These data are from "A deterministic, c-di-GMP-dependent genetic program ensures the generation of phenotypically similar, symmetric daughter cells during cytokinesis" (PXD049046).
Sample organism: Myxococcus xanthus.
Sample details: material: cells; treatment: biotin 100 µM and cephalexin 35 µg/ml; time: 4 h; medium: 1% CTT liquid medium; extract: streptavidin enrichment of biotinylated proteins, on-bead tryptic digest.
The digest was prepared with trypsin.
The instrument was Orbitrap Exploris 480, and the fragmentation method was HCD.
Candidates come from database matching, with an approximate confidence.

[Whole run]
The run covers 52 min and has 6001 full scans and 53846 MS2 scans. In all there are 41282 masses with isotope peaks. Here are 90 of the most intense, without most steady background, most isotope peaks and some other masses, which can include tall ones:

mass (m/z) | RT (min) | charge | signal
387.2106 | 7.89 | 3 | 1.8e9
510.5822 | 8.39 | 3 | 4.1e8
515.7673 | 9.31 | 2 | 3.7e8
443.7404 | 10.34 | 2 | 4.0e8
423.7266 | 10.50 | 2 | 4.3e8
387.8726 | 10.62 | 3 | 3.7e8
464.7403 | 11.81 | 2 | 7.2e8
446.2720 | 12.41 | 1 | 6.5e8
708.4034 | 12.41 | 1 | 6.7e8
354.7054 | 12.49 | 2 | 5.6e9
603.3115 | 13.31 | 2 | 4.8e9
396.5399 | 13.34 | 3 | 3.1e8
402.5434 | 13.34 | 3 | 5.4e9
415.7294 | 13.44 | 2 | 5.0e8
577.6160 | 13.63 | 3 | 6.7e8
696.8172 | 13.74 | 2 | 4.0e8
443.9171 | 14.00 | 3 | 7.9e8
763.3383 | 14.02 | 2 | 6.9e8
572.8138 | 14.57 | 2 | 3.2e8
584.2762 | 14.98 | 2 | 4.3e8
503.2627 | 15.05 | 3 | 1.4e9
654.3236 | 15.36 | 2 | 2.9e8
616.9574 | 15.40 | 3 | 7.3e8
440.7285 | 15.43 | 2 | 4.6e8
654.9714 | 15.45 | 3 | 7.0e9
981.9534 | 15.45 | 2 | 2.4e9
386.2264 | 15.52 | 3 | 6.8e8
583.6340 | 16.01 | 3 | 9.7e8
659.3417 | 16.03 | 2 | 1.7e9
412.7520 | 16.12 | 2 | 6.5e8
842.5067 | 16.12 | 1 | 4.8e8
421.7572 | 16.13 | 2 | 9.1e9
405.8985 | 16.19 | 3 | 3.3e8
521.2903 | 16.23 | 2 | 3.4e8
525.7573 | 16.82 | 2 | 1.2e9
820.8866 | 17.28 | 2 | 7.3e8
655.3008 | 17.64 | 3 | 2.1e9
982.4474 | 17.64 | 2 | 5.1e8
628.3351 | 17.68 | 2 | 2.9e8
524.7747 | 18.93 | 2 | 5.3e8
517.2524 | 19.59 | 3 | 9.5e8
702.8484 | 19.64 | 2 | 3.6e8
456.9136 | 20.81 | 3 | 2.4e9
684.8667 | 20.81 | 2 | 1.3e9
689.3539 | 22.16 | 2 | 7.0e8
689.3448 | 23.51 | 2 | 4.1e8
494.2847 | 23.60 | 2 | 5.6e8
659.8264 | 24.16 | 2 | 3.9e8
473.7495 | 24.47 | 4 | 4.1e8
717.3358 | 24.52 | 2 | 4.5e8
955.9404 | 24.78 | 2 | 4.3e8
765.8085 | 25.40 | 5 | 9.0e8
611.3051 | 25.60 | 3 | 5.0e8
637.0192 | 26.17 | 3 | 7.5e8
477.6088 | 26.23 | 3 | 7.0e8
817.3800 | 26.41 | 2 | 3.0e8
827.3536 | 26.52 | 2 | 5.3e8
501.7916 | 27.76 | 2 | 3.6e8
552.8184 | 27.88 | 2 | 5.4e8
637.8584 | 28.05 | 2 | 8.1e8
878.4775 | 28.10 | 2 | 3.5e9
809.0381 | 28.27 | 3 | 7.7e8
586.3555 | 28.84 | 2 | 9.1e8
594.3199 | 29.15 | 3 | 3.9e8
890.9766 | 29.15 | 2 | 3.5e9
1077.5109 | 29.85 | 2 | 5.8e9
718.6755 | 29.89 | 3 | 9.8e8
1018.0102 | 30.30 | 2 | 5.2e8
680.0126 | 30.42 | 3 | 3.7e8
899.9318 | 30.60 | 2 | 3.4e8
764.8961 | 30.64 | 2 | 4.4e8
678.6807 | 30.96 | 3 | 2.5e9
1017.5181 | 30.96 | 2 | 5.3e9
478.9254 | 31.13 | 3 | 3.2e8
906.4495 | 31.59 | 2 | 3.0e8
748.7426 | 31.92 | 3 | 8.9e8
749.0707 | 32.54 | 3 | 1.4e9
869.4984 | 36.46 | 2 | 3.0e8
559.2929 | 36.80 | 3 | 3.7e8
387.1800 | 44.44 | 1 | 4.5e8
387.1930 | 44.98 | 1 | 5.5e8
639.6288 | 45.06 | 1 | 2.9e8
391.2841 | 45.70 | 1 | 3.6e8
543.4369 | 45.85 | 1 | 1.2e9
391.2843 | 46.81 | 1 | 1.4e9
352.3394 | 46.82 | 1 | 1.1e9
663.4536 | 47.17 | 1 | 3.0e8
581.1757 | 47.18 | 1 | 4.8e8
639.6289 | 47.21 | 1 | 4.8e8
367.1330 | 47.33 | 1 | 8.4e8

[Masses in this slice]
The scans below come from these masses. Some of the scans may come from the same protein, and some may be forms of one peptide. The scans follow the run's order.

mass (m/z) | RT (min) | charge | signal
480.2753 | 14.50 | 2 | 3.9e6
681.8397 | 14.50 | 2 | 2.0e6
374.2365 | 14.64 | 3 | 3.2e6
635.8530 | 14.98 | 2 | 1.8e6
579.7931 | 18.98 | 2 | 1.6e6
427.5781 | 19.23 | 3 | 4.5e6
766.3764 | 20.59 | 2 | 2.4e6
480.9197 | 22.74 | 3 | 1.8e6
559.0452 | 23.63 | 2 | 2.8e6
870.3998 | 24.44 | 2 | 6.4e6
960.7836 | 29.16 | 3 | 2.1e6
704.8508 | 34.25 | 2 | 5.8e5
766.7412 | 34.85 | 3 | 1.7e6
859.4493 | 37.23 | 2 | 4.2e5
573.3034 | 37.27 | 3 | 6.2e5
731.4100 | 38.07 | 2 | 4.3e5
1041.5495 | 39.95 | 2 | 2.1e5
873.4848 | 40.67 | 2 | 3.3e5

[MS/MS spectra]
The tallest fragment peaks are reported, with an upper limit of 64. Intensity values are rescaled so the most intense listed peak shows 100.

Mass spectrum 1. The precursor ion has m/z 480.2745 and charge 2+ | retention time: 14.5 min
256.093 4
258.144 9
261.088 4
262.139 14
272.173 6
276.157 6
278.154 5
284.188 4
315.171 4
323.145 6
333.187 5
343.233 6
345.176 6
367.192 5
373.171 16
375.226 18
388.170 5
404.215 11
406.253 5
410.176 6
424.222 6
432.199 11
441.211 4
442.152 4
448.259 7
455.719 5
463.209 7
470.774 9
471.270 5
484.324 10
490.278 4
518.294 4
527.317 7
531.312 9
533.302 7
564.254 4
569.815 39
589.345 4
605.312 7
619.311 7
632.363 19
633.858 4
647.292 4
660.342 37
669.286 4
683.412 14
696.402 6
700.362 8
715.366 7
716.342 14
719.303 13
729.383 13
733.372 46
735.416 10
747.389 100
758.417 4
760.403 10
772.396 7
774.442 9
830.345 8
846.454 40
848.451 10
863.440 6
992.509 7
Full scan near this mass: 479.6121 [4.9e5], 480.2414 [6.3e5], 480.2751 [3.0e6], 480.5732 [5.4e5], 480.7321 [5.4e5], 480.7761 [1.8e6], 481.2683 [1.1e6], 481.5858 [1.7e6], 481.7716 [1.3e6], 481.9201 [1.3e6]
ID: LVDTGVIDK
Assignment confidence: confident, 99%
Could also be: none in contention
Annotated peaks:
y7+: 747.389
y8+: 846.454
y6+: 632.363
y3+: 375.226
internal VDTG: 373.171
y2+: 262.139
y7-H2O+: 729.383
y5+: 531.312
internal TGV: 258.144
precursor-H2O++: 471.270

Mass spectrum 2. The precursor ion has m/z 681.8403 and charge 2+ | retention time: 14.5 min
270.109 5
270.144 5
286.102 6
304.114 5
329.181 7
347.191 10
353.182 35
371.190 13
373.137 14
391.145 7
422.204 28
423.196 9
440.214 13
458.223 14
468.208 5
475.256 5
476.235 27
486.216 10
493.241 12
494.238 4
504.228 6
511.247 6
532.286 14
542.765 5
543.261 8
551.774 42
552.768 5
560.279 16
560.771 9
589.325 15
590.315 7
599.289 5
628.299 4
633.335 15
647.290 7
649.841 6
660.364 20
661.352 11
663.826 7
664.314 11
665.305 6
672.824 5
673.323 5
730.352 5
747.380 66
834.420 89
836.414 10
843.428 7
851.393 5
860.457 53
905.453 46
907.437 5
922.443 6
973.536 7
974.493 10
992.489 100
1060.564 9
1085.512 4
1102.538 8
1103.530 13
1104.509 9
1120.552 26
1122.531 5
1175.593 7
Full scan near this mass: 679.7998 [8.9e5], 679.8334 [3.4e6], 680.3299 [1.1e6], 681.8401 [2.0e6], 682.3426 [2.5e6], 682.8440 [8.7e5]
ID: ELQSASSAIEEAK
Assignment confidence: confident, 99%
Could also be: none in contention
Annotated peaks:
y10+: 992.489
y8+: 834.420
y7+: 747.380
y9+: 905.453
y11-H2O++: 551.774
b3-H2O+: 353.182
y4+: 476.235
y11+: 1120.552
y6+: 660.364
y5+: 589.325
b4+: 458.223
b4-H2O+: 440.214
y11-NH3+: 1103.530
b3+: 371.190
y3+: 347.191
y10-H2O+: 974.493
y11++: 560.771
y11-H2O+: 1102.538
y3-H2O+: 329.181
b5-H2O+: 511.247
precursor-NH3++: 673.323
y7-NH3+: 730.352
precursor-H2O++: 672.824

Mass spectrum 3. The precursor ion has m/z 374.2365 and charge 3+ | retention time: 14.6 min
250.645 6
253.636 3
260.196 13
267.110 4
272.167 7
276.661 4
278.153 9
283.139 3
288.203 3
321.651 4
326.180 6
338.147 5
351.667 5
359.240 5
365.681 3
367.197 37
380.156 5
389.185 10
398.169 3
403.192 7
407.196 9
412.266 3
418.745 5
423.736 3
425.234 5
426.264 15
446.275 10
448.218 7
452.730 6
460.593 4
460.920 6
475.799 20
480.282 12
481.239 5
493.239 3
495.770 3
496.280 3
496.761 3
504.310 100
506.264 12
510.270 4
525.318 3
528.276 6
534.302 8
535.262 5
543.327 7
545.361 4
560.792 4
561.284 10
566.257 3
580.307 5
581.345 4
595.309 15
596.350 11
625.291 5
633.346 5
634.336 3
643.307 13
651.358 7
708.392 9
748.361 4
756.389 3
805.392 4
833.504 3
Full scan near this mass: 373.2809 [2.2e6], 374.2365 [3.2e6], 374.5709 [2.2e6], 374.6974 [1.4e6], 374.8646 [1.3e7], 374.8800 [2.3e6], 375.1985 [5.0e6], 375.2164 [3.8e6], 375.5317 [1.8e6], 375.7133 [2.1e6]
ID: LGVVRPPVQR
Assignment confidence: probable, 90%
Could also be: none in contention
Annotated peaks:
y9++: 504.310
y8++: 475.799
y7++: 426.264
y5+: 596.350
internal GVVR: 412.266
Probable second peptide in the scan: DGNKLDLYGK [z=3] - y3+ 367.197, y4+ 480.282, b5+ 528.276, y5+ 595.309, b6+ 643.307, y6+ 708.392, b7+ 756.389

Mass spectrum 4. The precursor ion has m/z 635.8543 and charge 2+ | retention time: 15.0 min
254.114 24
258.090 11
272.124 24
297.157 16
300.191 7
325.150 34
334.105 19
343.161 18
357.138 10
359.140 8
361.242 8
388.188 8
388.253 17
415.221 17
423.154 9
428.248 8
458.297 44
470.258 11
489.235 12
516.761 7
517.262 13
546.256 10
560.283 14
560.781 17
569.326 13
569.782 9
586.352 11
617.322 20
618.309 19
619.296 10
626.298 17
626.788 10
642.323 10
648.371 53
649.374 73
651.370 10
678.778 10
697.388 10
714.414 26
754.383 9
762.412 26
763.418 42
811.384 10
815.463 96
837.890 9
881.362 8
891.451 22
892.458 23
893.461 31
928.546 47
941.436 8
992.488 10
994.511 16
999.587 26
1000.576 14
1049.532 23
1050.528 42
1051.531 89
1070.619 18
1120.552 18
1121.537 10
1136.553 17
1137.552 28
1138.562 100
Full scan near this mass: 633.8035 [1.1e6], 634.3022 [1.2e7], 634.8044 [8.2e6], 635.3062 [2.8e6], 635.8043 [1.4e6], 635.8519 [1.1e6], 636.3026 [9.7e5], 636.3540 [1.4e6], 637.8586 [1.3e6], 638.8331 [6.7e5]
ID: EAAALTQQPTLK
Assignment confidence: confident, 99%
Could also be: none in contention
Annotated peaks:
y7+: 815.463
y8+: 928.546
y4+: 458.297
b4-H2O+: 325.150
y9+: 999.587
y6+: 714.414
b3+: 272.124
b3-H2O+: 254.114
b9-H2O+: 892.458
b4+: 343.161
y10+: 1070.619
y5-NH3+: 569.326
y5+: 586.352
y6-NH3+: 697.388
y3+: 361.242
Probable second peptide in the scan: MSGTENPYGLAK [z=2] - y4+ 388.253, y6+ 648.371, y7+ 762.412, y8+ 891.451, y11+ 1136.553

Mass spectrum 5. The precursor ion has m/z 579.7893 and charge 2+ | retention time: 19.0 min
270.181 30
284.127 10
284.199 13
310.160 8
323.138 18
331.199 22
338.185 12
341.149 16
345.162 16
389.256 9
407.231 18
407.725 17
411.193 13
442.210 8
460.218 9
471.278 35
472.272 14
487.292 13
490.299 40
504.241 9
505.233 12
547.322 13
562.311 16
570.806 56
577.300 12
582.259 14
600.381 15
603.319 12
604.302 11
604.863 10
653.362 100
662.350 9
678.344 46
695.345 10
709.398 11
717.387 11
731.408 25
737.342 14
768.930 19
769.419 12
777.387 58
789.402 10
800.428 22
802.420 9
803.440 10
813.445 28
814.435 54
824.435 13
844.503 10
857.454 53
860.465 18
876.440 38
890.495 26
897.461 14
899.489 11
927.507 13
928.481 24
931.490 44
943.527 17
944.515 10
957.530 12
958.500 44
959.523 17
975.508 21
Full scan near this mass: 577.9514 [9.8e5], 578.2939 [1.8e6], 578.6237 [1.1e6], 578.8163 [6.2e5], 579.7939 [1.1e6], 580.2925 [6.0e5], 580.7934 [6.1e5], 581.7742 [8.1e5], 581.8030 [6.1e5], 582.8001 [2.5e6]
ID: EATGFYTTIR
Assignment confidence: probable, 90%
Could also be: none in contention
Annotated peaks:
y5+: 653.362
y7+: 857.454
y8+: 958.500
y4+: 490.299
y6+: 800.428
b4-H2O+: 341.149
b3-H2O+: 284.127
y3+: 389.256
Probable second peptide in the scan: ALVVDDSLTAR [z=2] - b3+ 284.199, y5+ 547.322, y6+ 662.350, y8+ 876.440, y9+ 975.508

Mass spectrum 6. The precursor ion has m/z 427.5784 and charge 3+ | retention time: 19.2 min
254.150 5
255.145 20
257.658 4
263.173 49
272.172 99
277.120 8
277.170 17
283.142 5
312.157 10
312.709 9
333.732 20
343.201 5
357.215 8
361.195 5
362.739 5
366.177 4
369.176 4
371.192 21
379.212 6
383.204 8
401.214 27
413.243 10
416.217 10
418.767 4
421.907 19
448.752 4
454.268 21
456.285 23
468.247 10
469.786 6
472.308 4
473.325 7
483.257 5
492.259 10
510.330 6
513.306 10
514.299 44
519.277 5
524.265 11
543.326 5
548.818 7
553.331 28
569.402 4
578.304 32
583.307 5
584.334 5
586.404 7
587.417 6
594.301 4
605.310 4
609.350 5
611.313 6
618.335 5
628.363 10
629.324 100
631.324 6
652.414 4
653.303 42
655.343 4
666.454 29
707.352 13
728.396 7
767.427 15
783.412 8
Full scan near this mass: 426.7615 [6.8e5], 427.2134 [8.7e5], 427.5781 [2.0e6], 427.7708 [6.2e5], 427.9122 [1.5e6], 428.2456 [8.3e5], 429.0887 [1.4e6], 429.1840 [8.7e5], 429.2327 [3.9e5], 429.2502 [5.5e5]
ID: LKDVPVDIEPR
Assignment confidence: confident, 99%
Could also be: none in contention
Annotated peaks:
y5+: 629.324
y2+: 272.172
y4+: 514.299
b5+: 553.331
y3+: 401.214
b4+: 456.285
y2-NH3+: 255.145
precursor-NH3+++: 421.907
b5++: 277.170
b7+: 767.427
internal DVP: 312.157
b3+: 357.215
y3-H2O+: 383.204
y6+: 728.396
y5-H2O+: 611.313
y4++: 257.658
b6+: 652.414

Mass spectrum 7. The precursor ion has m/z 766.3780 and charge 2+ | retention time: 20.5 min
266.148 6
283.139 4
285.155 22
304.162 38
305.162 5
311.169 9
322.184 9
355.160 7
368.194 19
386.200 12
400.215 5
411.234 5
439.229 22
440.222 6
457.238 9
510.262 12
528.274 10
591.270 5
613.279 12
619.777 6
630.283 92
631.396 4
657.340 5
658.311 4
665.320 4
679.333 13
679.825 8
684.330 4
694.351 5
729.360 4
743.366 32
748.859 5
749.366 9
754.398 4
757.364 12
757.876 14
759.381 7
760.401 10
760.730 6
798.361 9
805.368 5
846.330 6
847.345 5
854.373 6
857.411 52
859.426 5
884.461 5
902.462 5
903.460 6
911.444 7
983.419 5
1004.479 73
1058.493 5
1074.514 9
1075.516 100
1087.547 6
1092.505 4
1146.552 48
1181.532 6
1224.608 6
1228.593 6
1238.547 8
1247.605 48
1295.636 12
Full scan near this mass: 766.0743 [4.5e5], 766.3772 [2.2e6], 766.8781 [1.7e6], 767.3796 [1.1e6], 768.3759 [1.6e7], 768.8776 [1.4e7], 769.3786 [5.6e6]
ID: GVQTAAFNLPNDER
Assignment confidence: confident, 99%
Could also be: none in contention
Annotated peaks:
y9+: 1075.516
y5+: 630.283
y8+: 1004.479
y7+: 857.411
y11+: 1247.605
y10+: 1146.552
y2+: 304.162
y6+: 743.366
b3+: 285.155
b5-H2O+: 439.229
b4-H2O+: 368.194
y12-H2O++: 679.333
precursor-H2O++: 757.364
b4+: 386.200
b6-H2O+: 510.262
b6+: 528.274
b5+: 457.238
y12-NH3++: 679.825
b12+: 1228.593
y9-NH3+: 1058.493
b7-H2O+: 657.340
b9+: 902.462
b9-H2O+: 884.461
b7-NH3+: 658.311
y13-NH3++: 729.360

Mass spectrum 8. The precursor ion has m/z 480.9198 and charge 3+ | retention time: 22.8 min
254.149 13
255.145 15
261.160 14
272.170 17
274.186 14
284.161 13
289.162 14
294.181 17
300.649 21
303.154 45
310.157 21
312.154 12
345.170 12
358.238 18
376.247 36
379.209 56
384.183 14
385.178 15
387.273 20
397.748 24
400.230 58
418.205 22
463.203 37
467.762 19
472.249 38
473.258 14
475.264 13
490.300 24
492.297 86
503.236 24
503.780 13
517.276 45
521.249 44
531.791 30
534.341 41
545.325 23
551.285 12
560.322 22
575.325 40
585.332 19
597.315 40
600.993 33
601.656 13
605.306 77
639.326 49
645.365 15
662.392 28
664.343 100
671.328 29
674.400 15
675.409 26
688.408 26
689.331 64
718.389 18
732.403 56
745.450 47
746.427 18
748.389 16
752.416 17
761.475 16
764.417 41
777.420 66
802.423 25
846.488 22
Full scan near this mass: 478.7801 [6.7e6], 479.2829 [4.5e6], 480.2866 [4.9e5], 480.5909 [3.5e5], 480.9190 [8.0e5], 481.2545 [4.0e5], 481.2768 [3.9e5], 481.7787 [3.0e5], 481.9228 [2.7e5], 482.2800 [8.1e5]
ID: HPAQSPALM(ox)LGFR
Assignment confidence: probable, 90%
Could also be: none in contention
Annotated peaks:
y4+: 492.297
b7+: 689.331
y3+: 379.209
y5+: 639.326
b5+: 521.249
b7-H2O+: 671.328
b8+: 802.423
b5-H2O+: 503.236
b6-H2O++: 300.649
y6+: 752.416
y4-NH3+: 475.264
b7++: 345.170
b11-H2O++: 551.285

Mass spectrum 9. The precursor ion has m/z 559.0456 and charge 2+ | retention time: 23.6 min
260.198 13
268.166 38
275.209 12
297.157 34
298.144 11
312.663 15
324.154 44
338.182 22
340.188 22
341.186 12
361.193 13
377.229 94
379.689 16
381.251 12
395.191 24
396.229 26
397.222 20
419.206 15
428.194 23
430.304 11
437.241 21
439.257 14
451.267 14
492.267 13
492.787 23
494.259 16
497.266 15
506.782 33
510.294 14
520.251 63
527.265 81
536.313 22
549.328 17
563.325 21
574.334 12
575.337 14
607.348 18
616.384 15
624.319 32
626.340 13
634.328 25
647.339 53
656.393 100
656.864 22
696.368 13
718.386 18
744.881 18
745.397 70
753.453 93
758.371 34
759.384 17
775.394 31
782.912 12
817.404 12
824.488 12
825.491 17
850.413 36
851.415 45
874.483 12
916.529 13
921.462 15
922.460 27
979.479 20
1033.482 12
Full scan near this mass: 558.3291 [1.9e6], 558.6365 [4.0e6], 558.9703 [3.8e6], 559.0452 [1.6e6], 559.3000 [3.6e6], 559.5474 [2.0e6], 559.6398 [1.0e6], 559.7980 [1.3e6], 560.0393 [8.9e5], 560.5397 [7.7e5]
ID: no reliable match
Part of the spectrum fits: VPAQMPPEAPPELVAK [z=3] - b3+ 268.166, y4+ 430.304, b5+ 527.265, b6+ 624.319, y6+ 656.393, y7+ 753.453, y8+ 824.488, b8+ 850.413

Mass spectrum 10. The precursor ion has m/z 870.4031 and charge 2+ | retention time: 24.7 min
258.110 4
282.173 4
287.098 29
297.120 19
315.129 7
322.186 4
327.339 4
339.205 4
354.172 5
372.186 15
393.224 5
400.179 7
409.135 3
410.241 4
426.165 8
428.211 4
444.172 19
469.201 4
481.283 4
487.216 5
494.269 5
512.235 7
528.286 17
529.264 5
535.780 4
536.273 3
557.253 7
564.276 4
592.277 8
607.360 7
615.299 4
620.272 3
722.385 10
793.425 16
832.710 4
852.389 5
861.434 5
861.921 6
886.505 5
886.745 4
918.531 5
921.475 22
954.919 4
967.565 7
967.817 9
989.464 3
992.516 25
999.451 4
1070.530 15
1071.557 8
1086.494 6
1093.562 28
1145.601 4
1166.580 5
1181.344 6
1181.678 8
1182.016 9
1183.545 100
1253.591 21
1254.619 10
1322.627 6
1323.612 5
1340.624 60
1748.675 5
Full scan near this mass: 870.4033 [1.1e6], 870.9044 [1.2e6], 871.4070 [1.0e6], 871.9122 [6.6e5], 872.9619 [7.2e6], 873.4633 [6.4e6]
ID: DGGGISC(cam)TAQADLTAFR
Assignment confidence: confident, 99%
Could also be: none in contention
Annotated peaks:
y12+: 1340.624
b4+: 287.098
y10+: 1093.562
y9+: 992.516
y8+: 921.475
y11+: 1253.591
y7+: 793.425
a5+: 372.186
y6+: 722.385
b5+: 400.179
y5+: 607.360
y12-H2O+: 1322.627
y3+: 393.224
y4+: 494.269
b6+: 487.216
y12-NH3+: 1323.612
b6-H2O+: 469.201
internal QADL: 428.211
y2+: 322.186
Probable second peptide in the scan: EGQEIPPFYDSMQAK [z=2] - b3+ 315.129, b4+ 444.172, b5+ 557.253, y5+ 564.276, y9+ 1086.494, y10+ 1183.545

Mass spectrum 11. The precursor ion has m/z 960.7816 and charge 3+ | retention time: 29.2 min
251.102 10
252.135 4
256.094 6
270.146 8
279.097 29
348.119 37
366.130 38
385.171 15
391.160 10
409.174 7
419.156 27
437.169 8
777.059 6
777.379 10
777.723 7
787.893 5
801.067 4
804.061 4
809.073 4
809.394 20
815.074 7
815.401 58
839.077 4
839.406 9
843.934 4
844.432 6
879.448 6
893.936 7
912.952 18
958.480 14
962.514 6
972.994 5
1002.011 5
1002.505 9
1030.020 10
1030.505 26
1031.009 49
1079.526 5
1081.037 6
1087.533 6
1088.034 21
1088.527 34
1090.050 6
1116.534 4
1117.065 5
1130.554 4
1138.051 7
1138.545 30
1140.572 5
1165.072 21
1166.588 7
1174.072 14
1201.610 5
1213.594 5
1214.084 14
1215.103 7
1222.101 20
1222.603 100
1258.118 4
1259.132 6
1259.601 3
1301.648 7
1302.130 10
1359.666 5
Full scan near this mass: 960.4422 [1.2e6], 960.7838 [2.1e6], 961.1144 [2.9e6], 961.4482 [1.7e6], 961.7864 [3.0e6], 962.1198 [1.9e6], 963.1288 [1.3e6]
ID: none found

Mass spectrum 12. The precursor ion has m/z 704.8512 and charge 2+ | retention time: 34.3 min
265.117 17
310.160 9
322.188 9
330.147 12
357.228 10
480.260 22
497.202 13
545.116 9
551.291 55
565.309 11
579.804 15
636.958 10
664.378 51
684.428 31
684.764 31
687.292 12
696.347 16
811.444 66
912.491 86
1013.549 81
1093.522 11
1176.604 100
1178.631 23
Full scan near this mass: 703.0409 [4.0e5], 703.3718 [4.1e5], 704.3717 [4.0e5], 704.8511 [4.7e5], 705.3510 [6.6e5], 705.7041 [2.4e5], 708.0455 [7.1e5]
ID: TMYTTFLASAFR
Assignment confidence: confident, 99%
Could also be: none in contention
Annotated peaks:
y10+: 1176.604
y8+: 912.491
y9+: 1013.549
y7+: 811.444
y5+: 551.291
y6+: 664.378
y4+: 480.260
internal YT: 265.117
precursor-NH3++: 696.347
y10-H2O++: 579.804
b4+: 497.202
y2+: 322.188

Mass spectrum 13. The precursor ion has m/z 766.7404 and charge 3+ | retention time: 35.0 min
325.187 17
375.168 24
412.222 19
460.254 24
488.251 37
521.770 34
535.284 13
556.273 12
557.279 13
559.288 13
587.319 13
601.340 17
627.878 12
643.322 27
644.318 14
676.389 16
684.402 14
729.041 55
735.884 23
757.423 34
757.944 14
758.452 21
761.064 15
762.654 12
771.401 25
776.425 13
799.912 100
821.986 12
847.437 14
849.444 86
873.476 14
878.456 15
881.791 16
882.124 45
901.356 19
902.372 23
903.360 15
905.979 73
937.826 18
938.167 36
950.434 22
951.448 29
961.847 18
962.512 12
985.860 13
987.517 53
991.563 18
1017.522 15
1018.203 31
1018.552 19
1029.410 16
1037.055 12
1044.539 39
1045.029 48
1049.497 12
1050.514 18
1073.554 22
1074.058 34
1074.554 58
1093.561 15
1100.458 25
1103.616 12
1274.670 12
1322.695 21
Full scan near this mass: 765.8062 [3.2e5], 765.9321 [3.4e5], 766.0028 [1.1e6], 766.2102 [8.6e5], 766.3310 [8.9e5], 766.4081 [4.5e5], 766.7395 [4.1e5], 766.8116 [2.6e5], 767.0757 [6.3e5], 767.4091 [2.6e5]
ID: LPNYLVGALLSDDRPELAEGR
Assignment confidence: probable, 90%
Could also be: none in contention
Annotated peaks:
y15++: 799.912
y16++: 849.444
y17++: 905.979
y18++: 987.517
y19++: 1044.539
b4+: 488.251
b7+: 757.423
y9++: 521.770
y7+: 771.401
a4+: 460.254
internal PNY: 375.168
y13++: 735.884
b3+: 325.187
b5+: 601.340
precursor-NH3+++: 761.064
internal PNYLV: 587.319

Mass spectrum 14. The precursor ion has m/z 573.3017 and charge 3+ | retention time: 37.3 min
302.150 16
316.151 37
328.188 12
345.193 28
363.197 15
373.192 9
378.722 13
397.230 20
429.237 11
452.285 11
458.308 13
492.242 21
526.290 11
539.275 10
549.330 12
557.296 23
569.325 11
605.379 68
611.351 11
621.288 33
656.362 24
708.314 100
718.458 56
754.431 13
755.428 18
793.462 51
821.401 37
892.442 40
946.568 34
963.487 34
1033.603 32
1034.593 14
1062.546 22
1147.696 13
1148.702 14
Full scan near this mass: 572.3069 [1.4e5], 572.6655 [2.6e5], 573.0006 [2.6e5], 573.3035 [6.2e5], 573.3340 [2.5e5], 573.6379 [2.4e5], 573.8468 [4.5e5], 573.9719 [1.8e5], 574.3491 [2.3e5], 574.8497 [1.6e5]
ID: SAAVDLVVAAISEESTR
Assignment confidence: confident, 99%
Could also be: none in contention
Annotated peaks:
y6+: 708.314
y8+: 892.442
y7+: 821.401
y9+: 963.487
y5+: 621.288
y3-H2O+: 345.193
b7+: 656.362
b6+: 557.296
y10+: 1062.546
y4+: 492.242
b8+: 755.428
y3+: 363.197
internal VDL: 328.188
b6-H2O+: 539.275
Probable second peptide in the scan: LSDLLFVLAR [z=2] - b3+ 316.151, b4+ 429.237, y4+ 458.308, y5+ 605.379, y6+ 718.458, y8+ 946.568, y9+ 1033.603

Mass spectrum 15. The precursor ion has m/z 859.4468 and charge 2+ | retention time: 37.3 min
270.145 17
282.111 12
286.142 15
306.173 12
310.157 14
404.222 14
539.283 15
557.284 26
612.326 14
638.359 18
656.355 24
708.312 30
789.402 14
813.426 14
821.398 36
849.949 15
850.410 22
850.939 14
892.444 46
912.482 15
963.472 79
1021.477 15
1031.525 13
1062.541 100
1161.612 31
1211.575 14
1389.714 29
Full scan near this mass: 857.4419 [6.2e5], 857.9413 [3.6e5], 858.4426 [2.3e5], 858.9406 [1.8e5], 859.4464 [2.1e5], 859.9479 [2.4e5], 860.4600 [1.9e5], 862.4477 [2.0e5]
Same neutral mass as scan 14, in a different charge state and at about the same time. Shared peaks include that scan's b6+, b7+, y6+, y7+, y8+, y9+ and y10+.
ID: SAAVDLVVAAISEESTR
Assignment confidence: probable, 90%
Could also be: none in contention
Annotated peaks:
y10+: 1062.541
y9+: 963.472
y8+: 892.444
y7+: 821.398
y11+: 1161.612
y6+: 708.312
y13+: 1389.714
b6+: 557.284
b7+: 656.355
b7-H2O+: 638.359
internal AVD: 286.142
b6-H2O+: 539.283
precursor-NH3++: 850.939

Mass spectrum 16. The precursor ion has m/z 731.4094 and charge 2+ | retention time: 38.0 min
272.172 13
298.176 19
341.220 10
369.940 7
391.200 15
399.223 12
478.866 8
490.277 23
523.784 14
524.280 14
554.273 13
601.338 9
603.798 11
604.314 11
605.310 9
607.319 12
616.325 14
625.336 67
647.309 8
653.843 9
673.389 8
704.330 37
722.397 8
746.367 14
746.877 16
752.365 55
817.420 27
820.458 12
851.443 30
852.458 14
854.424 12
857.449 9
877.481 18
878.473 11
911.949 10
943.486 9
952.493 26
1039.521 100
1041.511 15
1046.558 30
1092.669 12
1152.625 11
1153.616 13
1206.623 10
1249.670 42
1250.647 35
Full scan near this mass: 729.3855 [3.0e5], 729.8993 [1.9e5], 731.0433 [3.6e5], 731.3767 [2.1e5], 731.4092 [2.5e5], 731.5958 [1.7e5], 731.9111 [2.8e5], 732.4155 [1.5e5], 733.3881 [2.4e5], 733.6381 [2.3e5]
ID: LVPLSTVFDAFPR
Assignment confidence: confident, 99%
Could also be: none in contention
Annotated peaks:
y9+: 1039.521
y11++: 625.336
y6+: 752.365
y11+: 1249.670
y7+: 851.443
y8+: 952.493
y4+: 490.277
internal PLS: 298.176
y11-H2O++: 616.325
y2+: 272.172
internal PLST: 399.223
y10+: 1152.625
y5+: 605.310
precursor-H2O++: 722.397

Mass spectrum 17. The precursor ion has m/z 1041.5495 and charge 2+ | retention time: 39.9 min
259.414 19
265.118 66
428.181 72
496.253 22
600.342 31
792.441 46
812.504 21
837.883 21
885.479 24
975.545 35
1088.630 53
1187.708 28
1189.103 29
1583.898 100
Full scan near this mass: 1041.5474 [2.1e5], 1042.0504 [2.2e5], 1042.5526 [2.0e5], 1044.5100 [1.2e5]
ID: TYYAPNNAVLYIVGAIDPK
Assignment confidence: probable, 90%
Could also be: none in contention
Annotated peaks:
y15+: 1583.898
b3+: 428.181
b2+: 265.118
y10+: 1088.630
y15++: 792.441
y9+: 975.545
y6+: 600.342
y11+: 1187.708
internal PNNAV: 496.253

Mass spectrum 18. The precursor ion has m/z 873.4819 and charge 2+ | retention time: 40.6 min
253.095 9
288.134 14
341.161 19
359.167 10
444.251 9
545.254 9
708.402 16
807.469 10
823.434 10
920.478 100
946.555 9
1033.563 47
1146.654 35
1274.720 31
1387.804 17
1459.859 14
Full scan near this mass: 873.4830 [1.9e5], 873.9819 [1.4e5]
ID: WTALQLLPDYVLTGR
Assignment confidence: confident, 99%
Could also be: none in contention
Annotated peaks:
y8+: 920.478
y9+: 1033.563
y10+: 1146.654
y11+: 1274.720
b3-H2O+: 341.161
y12+: 1387.804
y6+: 708.402
b2+: 288.134
b3+: 359.167
y7+: 823.434

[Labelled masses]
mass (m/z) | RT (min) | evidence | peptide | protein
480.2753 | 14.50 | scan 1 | LVDTGVIDK | Conserved domain protein (Q1CZI8)
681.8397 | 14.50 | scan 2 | ELQSASSAIEEAK | Conserved domain protein (Q1CZI8)
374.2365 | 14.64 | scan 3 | LGVVRPPVQR | Conserved domain protein (Q1CZI8)
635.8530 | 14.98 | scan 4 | EAAALTQQPTLK | Conserved domain protein (Q1CZI8)
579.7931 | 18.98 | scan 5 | EATGFYTTIR | Conserved domain protein (Q1CZI8)
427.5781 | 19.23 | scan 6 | LKDVPVDIEPR | Conserved domain protein (Q1CZI8)
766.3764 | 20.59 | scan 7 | GVQTAAFNLPNDER | Conserved domain protein (Q1CZI8)
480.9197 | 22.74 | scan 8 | HPAQSPALM(ox)LGFR | Peptidase M16 (A0AAE6G129)
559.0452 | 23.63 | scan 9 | not assigned | -
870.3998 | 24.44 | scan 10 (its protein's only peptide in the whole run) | DGGGISC(cam)TAQADLTAFR | Pilus assembly protein (A0A7Y4IK43) (rests on one peptide)
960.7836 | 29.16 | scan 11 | not assigned | -
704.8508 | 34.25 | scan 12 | TMYTTFLASAFR | Conserved domain protein (Q1CZI8)
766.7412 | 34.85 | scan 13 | LPNYLVGALLSDDRPELAEGR | Uncharacterized protein (Q1D9V9)
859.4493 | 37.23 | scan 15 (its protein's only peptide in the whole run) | SAAVDLVVAAISEESTR | N-acetyltransferase domain-containing protein (A0A4Y6B7Q0) (rests on one peptide)
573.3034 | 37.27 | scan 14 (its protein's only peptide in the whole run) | SAAVDLVVAAISEESTR | N-acetyltransferase domain-containing protein (A0A4Y6B7Q0) (rests on one peptide)
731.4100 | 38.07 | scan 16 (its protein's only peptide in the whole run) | LVPLSTVFDAFPR | frzE (rests on one peptide)
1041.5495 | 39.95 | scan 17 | TYYAPNNAVLYIVGAIDPK | Peptidase M16 (A0AAE6G129)
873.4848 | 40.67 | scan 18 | WTALQLLPDYVLTGR | Uncharacterized protein (Q1D9V9)

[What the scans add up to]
- Scans 1, 2, 3, 4, 5, 6, 7 and 12: 8 peptides of Conserved domain protein (MXAN_6050, Q1CZI8). These scans cover residues 234-243, 272-283, 394-407, 482-494, 506-514, 519-530, 602-611 and 616-626 of its 639 residues.
- Scans 8 and 17: 2 peptides of Peptidase M16 (BHS09_18305, A0AAE6G129). These scans cover residues 200-218 and 257-269 of its 437 residues.
- Scans 13 and 18: 2 peptides of Uncharacterized protein (MXAN_2344, Q1D9V9). These scans cover residues 69-89 and 186-200 of its 364 residues.